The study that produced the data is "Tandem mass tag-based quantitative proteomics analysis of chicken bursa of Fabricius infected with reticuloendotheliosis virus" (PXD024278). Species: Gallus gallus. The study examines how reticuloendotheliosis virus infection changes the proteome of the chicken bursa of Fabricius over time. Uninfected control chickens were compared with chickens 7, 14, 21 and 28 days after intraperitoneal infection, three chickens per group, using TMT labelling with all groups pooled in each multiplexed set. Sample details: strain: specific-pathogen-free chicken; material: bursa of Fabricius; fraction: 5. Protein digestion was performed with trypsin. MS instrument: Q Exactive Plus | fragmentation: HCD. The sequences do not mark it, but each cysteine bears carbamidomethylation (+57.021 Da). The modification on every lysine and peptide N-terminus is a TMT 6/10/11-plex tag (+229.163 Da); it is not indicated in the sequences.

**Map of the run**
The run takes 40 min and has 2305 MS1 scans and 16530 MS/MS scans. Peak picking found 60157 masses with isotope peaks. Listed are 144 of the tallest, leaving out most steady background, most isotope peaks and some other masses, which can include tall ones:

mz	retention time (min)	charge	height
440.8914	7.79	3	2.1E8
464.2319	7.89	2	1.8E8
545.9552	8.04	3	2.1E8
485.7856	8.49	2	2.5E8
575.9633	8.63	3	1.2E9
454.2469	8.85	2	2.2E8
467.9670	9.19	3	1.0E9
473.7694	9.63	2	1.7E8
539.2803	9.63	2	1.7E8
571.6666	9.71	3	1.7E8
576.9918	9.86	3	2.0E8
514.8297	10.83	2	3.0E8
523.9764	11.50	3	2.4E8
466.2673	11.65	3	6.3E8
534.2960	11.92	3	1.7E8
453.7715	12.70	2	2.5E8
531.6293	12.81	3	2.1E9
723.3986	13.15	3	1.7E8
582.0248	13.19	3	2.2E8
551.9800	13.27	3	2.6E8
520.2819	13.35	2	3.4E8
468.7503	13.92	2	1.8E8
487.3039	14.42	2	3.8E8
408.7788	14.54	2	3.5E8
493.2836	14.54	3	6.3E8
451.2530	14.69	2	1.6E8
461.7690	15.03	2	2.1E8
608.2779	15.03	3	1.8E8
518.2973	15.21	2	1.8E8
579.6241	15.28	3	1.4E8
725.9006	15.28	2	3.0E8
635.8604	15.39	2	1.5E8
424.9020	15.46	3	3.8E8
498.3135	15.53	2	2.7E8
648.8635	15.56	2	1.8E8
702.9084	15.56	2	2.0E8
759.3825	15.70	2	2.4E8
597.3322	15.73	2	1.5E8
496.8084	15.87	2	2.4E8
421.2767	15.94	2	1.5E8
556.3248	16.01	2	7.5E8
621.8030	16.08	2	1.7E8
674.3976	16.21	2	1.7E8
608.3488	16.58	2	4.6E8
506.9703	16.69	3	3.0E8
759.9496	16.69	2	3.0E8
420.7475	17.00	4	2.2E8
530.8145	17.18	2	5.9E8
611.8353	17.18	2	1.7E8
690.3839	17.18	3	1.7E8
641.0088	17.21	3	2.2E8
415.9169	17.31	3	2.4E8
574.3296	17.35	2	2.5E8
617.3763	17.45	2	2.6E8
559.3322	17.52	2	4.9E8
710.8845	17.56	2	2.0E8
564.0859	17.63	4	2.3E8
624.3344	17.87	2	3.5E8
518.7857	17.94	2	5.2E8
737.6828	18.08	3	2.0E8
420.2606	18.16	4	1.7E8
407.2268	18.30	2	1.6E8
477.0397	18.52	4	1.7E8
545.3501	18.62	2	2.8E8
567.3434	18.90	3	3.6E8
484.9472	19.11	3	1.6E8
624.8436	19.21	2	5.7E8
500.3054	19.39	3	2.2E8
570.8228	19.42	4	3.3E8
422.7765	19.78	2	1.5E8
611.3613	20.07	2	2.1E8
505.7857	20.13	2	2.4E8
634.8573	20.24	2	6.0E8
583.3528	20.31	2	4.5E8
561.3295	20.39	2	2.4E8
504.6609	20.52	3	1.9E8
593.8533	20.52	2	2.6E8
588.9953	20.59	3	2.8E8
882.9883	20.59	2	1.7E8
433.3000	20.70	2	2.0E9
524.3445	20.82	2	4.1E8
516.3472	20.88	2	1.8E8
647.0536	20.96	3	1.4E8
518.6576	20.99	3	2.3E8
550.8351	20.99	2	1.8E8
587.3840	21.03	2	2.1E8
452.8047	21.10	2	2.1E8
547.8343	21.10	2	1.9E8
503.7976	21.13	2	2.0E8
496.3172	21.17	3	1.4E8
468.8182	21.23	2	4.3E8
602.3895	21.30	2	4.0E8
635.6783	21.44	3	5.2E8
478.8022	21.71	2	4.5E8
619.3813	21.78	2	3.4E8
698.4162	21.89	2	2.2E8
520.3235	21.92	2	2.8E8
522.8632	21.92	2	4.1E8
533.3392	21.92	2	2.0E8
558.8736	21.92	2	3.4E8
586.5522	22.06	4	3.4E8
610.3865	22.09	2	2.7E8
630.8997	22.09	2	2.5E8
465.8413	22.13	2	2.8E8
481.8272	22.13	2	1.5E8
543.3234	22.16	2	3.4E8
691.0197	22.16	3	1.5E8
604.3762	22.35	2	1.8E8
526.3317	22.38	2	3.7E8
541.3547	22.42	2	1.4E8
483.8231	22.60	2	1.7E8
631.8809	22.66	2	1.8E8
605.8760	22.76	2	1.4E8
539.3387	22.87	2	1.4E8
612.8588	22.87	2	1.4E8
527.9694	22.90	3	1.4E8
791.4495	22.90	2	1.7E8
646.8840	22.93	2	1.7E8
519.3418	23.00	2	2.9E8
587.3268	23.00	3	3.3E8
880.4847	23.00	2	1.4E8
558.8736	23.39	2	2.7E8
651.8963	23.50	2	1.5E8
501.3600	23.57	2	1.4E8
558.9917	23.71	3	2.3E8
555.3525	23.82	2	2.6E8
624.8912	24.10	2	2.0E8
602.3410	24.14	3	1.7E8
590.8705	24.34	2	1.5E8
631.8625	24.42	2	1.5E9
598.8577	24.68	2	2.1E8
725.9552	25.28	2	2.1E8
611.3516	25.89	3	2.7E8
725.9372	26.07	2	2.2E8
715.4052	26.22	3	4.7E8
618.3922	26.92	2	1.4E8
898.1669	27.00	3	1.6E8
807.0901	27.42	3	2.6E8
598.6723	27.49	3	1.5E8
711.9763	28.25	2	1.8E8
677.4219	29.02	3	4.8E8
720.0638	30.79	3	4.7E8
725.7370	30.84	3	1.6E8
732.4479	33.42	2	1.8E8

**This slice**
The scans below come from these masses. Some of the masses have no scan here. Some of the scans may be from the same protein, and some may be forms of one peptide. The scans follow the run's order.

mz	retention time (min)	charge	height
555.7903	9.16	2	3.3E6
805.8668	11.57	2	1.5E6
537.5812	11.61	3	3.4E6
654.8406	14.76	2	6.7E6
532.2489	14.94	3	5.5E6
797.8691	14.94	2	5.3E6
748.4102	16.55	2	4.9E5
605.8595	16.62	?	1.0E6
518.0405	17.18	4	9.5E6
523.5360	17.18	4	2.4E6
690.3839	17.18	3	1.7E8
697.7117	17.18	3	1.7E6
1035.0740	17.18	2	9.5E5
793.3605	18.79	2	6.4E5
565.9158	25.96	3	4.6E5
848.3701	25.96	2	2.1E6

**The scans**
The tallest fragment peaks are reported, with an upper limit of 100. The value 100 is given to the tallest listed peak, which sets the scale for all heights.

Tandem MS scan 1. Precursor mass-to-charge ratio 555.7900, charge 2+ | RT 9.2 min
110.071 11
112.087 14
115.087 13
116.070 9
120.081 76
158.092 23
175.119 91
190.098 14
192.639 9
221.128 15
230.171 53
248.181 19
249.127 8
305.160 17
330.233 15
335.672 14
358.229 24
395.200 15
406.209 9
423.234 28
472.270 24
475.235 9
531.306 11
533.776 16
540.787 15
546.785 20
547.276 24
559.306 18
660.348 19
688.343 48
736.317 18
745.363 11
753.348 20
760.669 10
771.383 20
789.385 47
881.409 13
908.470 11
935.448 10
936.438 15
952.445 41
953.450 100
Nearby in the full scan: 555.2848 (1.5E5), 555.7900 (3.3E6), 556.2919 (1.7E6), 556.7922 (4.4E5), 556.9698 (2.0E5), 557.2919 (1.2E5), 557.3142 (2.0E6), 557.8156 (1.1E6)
Fragment assignments: y1 = 175.119, immonium F = 120.081, intact tag = 230.171, b4 = 688.343, b5 = 789.385, y3 = 423.234, b2 = 472.270, b1 = 358.229, precursor-17^2 = 547.276, y1-17 = 158.092, y6 = 753.348, b5-18 = 771.383, precursor-18^2 = 546.785, a4 = 660.348, y6-17 = 736.317, b3 = 559.306, y2-17 = 305.160, a1 = 330.233, immonium R-17 = 112.087, a3 = 531.306, y3-17 = 406.209
Peptide: QNSETFR
Conf.: 99%

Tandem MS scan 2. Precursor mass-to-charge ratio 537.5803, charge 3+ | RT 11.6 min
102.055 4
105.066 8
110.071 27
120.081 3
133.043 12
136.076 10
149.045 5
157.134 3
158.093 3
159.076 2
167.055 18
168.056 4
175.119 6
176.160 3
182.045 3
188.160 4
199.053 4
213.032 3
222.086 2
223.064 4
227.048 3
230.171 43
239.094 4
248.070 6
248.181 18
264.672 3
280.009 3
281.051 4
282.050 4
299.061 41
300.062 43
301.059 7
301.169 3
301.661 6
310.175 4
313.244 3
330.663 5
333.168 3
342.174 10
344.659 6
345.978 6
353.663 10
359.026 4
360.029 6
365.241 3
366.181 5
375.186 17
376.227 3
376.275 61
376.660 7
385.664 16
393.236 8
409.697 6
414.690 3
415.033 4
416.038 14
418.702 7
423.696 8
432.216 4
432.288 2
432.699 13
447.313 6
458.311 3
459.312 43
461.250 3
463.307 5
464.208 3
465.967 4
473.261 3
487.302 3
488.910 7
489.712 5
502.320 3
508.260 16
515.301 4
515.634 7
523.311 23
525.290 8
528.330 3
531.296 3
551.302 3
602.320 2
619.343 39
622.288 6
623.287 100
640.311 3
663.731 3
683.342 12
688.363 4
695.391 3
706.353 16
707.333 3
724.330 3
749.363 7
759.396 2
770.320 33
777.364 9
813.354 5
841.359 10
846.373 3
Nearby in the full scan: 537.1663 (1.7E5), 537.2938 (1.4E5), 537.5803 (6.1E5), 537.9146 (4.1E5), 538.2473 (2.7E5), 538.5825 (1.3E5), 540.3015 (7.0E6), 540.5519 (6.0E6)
Fragment assignments: b3 = 623.287, y1 = 376.275, intact tag = 230.171, y2-64 = 459.312, y3-64 = 619.343, b4 = 770.320, y2 = 523.311, b2 = 508.260, immonium C(cam) = 133.043, y3 = 683.342, y3^2 = 342.174, b5 = 841.359, immonium Y = 136.076, b5-64 = 777.364, b1 = 393.236, y3-64^2 = 310.175, a1 = 365.241
Peptide: YDDM[Oxidation]ASCM[Oxidation]K
Conf.: 99%

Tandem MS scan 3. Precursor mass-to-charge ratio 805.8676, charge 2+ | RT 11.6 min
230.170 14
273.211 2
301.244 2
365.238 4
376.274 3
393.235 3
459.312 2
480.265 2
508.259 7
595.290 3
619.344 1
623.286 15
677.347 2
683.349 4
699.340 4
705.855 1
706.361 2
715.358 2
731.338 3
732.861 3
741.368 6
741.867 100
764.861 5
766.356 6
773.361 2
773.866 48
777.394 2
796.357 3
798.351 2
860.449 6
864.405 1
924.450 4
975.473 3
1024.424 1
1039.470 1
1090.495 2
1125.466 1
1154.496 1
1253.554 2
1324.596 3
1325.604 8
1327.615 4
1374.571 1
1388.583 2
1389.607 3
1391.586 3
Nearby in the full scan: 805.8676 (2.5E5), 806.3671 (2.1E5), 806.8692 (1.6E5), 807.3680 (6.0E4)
Same neutral mass as scan 2, at another charge and at about the same time. Recurring here: scan 2's b1, b2, b3, y1 and y3.
Fragment assignments: precursor-64^2 = 773.866, b3 = 623.286, intact tag = 230.170, b2 = 508.259, y3 = 683.349, y6-64 = 924.450, a1 = 365.238, a3 = 595.290, b1 = 393.235, y1 = 376.274, y2-64 = 459.312, a2 = 480.265, y7-64 = 1039.470, b7-64 = 1024.424, y8-64 = 1154.496, y3-64 = 619.344
Peptide: YDDM[Oxidation]ASCM[Oxidation]K
Conf.: 90%

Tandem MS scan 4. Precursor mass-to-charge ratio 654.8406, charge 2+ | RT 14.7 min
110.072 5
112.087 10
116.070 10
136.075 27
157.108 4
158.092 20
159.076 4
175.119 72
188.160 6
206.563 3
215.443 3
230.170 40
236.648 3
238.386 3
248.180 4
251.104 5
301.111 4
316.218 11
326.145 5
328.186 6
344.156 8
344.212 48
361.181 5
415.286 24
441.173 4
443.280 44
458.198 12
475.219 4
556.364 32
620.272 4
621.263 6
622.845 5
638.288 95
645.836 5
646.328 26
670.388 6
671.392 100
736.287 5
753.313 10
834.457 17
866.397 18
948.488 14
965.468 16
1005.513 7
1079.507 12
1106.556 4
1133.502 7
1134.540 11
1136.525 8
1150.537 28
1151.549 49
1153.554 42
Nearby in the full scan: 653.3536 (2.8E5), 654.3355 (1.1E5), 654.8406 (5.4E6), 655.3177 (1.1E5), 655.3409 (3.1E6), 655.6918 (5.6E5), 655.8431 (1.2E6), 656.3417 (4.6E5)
Fragment assignments: b4 = 671.392, y5 = 638.288, y1 = 175.119, b1 = 344.212, b2 = 443.280, intact tag = 230.170, b3 = 556.364, immonium Y = 136.075, precursor-17^2 = 646.328, a2 = 415.286, y1-17 = 158.092, y7 = 866.397, b5 = 834.457, y8 = 965.468, b6 = 948.488, y4-17 = 458.198, a1 = 316.218, y6 = 753.313, immonium R-17 = 112.087, y3-17 = 344.156, b7 = 1005.513, y5-17 = 621.263, int. VID = 328.186, y6-17 = 736.287, y3 = 361.181, precursor-18^2 = 645.836, int. NGE = 301.111, y1-18 = 157.108, y5-18 = 620.272, y4 = 475.219
Peptide: NVIDYNGER
Conf.: 99%

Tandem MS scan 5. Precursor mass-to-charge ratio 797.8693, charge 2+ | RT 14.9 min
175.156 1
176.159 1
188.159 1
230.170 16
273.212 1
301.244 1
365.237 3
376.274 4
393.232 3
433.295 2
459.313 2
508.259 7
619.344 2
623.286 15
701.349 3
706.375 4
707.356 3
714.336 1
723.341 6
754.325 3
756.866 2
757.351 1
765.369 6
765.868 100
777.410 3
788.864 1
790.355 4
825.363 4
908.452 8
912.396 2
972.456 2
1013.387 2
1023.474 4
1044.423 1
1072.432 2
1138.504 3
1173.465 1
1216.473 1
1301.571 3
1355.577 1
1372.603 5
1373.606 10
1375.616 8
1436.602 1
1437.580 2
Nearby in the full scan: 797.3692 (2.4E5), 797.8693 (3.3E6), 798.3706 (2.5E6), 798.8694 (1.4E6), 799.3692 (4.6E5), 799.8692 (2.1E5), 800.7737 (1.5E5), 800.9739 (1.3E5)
Against scan 2, the neutral mass is about 16.00 Da lighter. Shared peaks include that scan's b1, b2, b3 and y1. Moved by the same mass: that scan's b4 to 754.325, b5 to 825.363.
Fragment assignments: precursor-64^2 = 765.868, intact tag = 230.170, b3 = 623.286, y6-64 = 908.452, b2 = 508.259, y4-64 = 706.375, y1 = 376.274, b5 = 825.363, y7-64 = 1023.474, b1 = 393.232, b4 = 754.325, a1 = 365.237, y8-64 = 1138.504, y5-64 = 777.410, y2-64 = 459.313, b6 = 912.396, b7 = 1072.432, y3-64 = 619.344, y6 = 972.456, precursor-18^2 = 788.864, a7 = 1044.423
Peptide: YDDMASCM[Oxidation]K
Conf.: 99%

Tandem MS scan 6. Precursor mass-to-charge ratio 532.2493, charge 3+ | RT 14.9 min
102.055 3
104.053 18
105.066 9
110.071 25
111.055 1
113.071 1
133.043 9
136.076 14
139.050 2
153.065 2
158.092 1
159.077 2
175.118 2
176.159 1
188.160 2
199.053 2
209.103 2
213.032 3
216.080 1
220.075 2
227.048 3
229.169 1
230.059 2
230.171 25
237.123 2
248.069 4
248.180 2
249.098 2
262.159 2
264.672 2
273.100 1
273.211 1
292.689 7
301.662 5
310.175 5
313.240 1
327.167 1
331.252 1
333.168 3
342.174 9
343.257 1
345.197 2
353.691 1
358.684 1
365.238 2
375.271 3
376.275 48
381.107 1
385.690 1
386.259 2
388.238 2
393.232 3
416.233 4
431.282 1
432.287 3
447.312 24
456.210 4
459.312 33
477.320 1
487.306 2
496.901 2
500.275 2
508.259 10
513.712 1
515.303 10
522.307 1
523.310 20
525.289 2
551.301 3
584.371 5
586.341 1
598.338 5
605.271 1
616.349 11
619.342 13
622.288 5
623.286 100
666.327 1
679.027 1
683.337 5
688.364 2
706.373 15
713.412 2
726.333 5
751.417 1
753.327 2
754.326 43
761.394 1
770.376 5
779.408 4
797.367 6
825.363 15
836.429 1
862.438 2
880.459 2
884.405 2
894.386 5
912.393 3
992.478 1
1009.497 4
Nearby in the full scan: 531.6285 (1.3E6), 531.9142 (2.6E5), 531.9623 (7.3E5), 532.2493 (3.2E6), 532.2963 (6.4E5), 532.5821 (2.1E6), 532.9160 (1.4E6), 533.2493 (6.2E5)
The same neutral mass as scan 5, at another charge and at about the same time. Recurring here: that scan's b1, b2, b3, b4, b5, b6 and y1.
Fragment assignments: b3 = 623.286, y1 = 376.275, b4 = 754.326, y2-64 = 459.312, intact tag = 230.171, y2 = 523.310, immonium M = 104.053, y4-64 = 706.373, b5 = 825.363, immonium Y = 136.076, y3-64 = 619.342, b2 = 508.259, immonium C(cam) = 133.043, y3^2 = 342.174, a5 = 797.367, y4 = 770.376, y3-64^2 = 310.175, b6-18 = 894.386, a4 = 726.333, y3 = 683.337, int. SC = 248.069, b1 = 393.232, b6 = 912.393, y2^2 = 262.159, int. AS = 159.077, a6 = 884.405, a1 = 365.238, int. SC-18 = 230.059, int. SC-28 = 220.075, b3-18 = 605.271, y4-64^2 = 353.691, y4^2 = 385.690
Peptide: YDDMASCM[Oxidation]K
Conf.: 99%
Probable co-eluting peptide: DAVTYTEHAK, 3+, precursor 531.63. Ions: b2 = 416.233, y2 = 447.312, b3 = 515.303, y3 = 584.371, b4 = 616.349, y4 = 713.412, b5 = 779.408, b6 = 880.459, b7 = 1009.497

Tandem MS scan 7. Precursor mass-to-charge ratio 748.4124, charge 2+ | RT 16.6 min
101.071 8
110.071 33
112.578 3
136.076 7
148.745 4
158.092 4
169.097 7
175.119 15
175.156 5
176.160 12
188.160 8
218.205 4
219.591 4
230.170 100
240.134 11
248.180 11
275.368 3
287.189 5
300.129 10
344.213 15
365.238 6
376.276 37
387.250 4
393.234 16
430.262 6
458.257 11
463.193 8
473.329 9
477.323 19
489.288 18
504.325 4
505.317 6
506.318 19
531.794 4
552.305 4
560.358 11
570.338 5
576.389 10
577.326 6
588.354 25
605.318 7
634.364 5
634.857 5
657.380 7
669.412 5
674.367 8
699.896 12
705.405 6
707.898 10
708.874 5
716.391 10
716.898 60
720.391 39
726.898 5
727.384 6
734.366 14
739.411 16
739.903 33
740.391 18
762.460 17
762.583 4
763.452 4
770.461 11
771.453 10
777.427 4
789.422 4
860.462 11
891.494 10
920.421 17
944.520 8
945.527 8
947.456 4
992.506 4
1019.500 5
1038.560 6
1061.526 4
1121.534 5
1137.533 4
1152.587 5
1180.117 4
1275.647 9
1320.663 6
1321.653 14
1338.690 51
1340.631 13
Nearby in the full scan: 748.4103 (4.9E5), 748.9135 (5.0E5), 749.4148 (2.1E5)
Fragment assignments: intact tag = 230.170, y1 = 376.276, precursor-17^2 = 739.903, y2 = 477.323, y5 = 762.460, precursor-18^2 = 739.411, b1 = 344.213, b4 = 734.366, b2 = 458.257, y6 = 891.494, b3 = 605.318, a2 = 430.262, y7 = 1038.560, a3 = 577.326, b7 = 1019.500
Peptide: NNFEGDLTK
Conf.: 99%

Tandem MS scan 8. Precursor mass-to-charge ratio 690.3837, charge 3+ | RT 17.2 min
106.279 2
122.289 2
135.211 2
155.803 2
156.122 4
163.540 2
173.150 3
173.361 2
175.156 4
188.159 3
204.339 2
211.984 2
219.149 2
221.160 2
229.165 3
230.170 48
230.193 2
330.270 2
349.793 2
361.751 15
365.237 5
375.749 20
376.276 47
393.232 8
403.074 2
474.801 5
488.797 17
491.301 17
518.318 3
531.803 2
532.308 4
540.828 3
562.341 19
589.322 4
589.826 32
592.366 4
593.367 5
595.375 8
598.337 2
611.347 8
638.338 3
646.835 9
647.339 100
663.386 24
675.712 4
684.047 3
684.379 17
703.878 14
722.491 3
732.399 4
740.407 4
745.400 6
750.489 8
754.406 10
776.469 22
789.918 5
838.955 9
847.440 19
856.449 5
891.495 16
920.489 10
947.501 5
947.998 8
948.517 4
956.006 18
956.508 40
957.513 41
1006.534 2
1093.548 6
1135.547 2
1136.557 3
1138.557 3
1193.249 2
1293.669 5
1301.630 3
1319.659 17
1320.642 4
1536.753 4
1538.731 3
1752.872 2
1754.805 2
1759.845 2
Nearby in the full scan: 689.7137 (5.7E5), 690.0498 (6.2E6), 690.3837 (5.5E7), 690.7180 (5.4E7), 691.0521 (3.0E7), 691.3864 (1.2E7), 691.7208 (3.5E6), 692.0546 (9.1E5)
Fragment assignments: b7^2 = 647.339, intact tag = 230.170, y1 = 376.276, b6^2 = 589.826, y4 = 663.386, y5 = 776.469, b2^2 = 375.749, y3 = 562.341, b11^2 = 847.440, y10 = 1319.659, b4^2 = 488.797, precursor-18^3 = 684.379, y2 = 491.301, y6 = 891.495, b8^2 = 703.878, b9^2 = 754.406, y11^2 = 838.955, b1 = 393.232, b2 = 750.489, b9-18^2 = 745.400, y8 = 1093.548, a1 = 365.237, b10^2 = 789.918, b7 = 1293.669, b5^2 = 532.308, a2 = 722.491, b7-18^2 = 638.338, y10-18 = 1301.630, y7 = 1006.534
Peptide: YKPESDDLTADK
Conf.: 99%

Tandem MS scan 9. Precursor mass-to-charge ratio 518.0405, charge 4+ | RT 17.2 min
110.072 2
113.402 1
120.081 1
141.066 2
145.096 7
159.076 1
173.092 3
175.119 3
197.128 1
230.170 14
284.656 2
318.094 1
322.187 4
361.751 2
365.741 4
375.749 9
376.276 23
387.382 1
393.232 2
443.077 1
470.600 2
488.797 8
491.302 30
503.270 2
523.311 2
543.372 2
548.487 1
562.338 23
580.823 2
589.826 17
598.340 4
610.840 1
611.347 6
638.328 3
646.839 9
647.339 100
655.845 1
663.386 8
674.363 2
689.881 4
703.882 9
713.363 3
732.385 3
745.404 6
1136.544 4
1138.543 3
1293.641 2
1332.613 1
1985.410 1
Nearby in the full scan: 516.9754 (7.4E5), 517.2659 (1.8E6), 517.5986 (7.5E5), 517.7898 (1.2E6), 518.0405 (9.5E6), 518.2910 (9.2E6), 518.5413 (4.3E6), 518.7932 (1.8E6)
The same neutral mass as scan 8, at another charge and at about the same time. The peaks in common include scan 8's b4^2, b6^2, b7^2, b8^2, y1, y2, y3 and y4.
Fragment assignments: b7^2 = 647.339, y2 = 491.302, y1 = 376.276, y3 = 562.338, b6^2 = 589.826, intact tag = 230.170, b2^2 = 375.749, b8^2 = 703.882, b4^2 = 488.797, y4 = 663.386, int. TA-28 = 145.096, b9-18^2 = 745.404, int. TA = 173.092, b7-18^2 = 638.328, b1 = 393.232, b5-18^2 = 523.311, b6-18^2 = 580.823, int. SDD = 318.094
Peptide: YKPESDDLTADK
Conf.: 99%

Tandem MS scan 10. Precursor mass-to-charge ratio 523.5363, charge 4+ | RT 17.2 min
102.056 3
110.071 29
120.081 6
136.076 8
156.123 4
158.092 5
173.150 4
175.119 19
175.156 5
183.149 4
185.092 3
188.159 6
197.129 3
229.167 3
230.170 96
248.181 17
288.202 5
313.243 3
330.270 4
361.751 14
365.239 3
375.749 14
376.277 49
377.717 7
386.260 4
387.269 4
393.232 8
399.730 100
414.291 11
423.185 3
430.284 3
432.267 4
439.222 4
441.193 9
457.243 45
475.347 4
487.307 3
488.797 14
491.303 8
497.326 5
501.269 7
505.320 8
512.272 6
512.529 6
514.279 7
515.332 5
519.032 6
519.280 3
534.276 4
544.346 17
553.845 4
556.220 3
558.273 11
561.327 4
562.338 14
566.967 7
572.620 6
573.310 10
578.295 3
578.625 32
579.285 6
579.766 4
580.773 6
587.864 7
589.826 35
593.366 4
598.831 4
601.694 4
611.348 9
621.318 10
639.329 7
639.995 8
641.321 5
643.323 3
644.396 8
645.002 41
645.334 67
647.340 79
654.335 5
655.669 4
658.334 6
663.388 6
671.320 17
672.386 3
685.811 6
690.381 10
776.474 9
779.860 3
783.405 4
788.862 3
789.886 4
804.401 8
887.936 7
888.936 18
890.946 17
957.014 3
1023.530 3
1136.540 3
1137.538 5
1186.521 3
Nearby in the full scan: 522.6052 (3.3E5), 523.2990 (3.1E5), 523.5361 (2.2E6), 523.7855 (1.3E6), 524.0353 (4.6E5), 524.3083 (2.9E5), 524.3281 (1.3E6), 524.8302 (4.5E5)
Compared with scan 9, the neutral mass is about 21.98 Da heavier. The peaks in common include that scan's b1, b2^2, b4^2, b6^2, y1, y2, y3 and y4. Shifted by that mass, divided by the ion's charge: that scan's b7^2 to 658.334.
Fragment assignments: intact tag = 230.170, y1 = 376.277, y6^2 = 457.243, b6^2 = 589.826, y10^2 = 671.320, b2^2 = 375.749, y3 = 562.338, b4^2 = 488.797, y8^2 = 558.273, y5 = 776.474, immonium Y = 136.076, b1 = 393.232, y2 = 491.303, y11^3 = 566.967, precursor-18^4 = 519.032, y4 = 663.388, b7^2 = 658.334, precursor-17^4 = 519.280, a1 = 365.239, int. D[Cation:Na]LTA = 423.185, immonium E = 102.056
Peptide: YKPESDDLTADK with a sodium ion in place of a proton (+21.982 Da); the site is not settled
Conf.: 90%

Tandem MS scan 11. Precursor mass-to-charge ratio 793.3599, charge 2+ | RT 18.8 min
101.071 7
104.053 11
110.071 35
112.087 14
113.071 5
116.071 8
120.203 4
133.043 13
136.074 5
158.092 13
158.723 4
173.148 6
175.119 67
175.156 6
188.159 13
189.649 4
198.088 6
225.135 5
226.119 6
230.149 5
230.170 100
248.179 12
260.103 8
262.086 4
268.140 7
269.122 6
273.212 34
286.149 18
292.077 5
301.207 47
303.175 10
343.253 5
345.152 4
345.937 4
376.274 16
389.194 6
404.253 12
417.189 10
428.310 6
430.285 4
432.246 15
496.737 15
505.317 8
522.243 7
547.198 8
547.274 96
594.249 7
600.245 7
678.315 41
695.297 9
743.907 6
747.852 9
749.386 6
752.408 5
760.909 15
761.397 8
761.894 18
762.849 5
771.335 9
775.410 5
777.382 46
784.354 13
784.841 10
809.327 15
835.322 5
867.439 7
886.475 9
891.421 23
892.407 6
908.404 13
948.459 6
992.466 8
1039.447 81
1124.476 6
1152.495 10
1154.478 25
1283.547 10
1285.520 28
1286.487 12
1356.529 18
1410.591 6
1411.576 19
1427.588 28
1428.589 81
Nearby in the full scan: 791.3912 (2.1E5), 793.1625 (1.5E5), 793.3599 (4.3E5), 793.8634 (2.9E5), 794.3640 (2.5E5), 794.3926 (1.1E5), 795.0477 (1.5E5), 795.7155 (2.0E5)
Fragment assignments: intact tag = 230.170, b3 = 547.274, y8 = 1039.447, y1 = 175.119, b1 = 301.207, b5 = 777.382, b4 = 678.315, a1 = 273.212, y10 = 1285.520, y9 = 1154.478, b6 = 891.421, b10 = 1411.576, y2-17 = 286.149, y6 = 809.327, b2 = 432.246, immonium R-17 = 112.087, y7 = 908.404, precursor-18^2 = 784.354, y1-17 = 158.092, immonium C(cam) = 133.043, a2 = 404.253, immonium M = 104.053, b8 = 1152.495, precursor-17^2 = 784.841, y3-17 = 417.189, y2 = 303.175, b9 = 1283.547, y5 = 695.297, b7 = 992.466, int. MQ = 260.103, y4 = 594.249, immonium Q = 101.071, a5 = 749.386, int. CM = 292.077, int. TC = 262.086
Peptide: AMDMVNTCMQR
Conf.: 99%

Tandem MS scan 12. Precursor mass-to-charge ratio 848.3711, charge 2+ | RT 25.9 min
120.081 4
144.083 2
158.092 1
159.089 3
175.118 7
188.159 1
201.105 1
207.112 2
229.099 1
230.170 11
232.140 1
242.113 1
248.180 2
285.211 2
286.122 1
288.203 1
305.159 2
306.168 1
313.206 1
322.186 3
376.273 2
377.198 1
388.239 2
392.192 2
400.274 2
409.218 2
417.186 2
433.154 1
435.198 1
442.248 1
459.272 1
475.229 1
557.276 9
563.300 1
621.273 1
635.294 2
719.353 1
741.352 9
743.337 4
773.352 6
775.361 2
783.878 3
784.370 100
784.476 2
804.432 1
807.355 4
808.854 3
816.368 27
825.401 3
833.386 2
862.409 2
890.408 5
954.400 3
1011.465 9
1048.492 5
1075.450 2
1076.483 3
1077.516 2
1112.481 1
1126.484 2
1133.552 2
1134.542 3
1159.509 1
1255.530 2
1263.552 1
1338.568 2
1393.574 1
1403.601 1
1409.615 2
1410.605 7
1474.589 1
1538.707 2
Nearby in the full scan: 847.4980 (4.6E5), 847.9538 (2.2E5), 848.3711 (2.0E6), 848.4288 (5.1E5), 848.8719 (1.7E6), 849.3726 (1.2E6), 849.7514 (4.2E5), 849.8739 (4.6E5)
Fragment assignments: precursor-64^2 = 816.368, intact tag = 230.170, y8-64 = 1011.465, b3-64 = 557.276, y1 = 175.118, b6-64 = 890.408, b5-64 = 743.337, immonium F = 120.081, immonium W = 159.089, b7-64 = 1076.483, y6-64 = 825.401, b6 = 954.400, y2 = 322.186, y10-64 = 1255.530, y3-17 = 392.192, y2-17 = 305.159, y3 = 409.218, y8 = 1075.450, y9-64 = 1126.484, b3 = 621.273, y1-17 = 158.092, b2-64 = 442.248
Peptide: M[Oxidation]EDGEFWM[Oxidation]SFR
Conf.: 90%

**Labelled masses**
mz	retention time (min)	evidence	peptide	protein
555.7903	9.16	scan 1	QNSETFR	FGD3
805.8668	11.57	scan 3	YDDM[Oxidation]ASCM[Oxidation]K	YWHAZ
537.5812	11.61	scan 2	YDDM[Oxidation]ASCM[Oxidation]K	YWHAZ
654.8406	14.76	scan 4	NVIDYNGER	P4HB
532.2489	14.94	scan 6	YDDMASCM[Oxidation]K	YWHAZ
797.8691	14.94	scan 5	YDDMASCM[Oxidation]K	YWHAZ
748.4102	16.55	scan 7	NNFEGDLTK	P4HB
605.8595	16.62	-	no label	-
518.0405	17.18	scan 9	YKPESDDLTADK	P4HB
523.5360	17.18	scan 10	YKPESDDLTADK and a sodium ion in place of a proton (+21.982 Da), position not fixed by the fragments	P4HB
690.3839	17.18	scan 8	YKPESDDLTADK	P4HB
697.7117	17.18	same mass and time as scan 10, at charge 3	YKPESDDLTADK with a sodium ion in place of a proton (+21.982 Da); the site is not settled	P4HB
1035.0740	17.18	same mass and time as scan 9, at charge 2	YKPESDDLTADK	P4HB
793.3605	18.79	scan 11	AMDMVNTCMQR	FGD3
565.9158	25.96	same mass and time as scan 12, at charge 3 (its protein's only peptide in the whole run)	M[Oxidation]EDGEFWM[Oxidation]SFR	Calpain-1 catalytic subunit (P00789) (rests on one peptide)
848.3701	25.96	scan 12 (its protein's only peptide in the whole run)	M[Oxidation]EDGEFWM[Oxidation]SFR	Calpain-1 catalytic subunit (P00789) (rests on one peptide)

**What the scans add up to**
- Scans 1 and 11: 2 peptides of FYVE, RhoGEF and PH domain containing 3 (FGD3, A0A1D5NVP9). These scans cover residues 468-478 and 684-690 of its 940 residues.
- Scans 4, 7, 8, 9 and 10: 3 peptides of Protein disulfide-isomerase (P4HB, P09102). These scans cover residues 219-227, 332-343 and 458-466 of its 515 residues.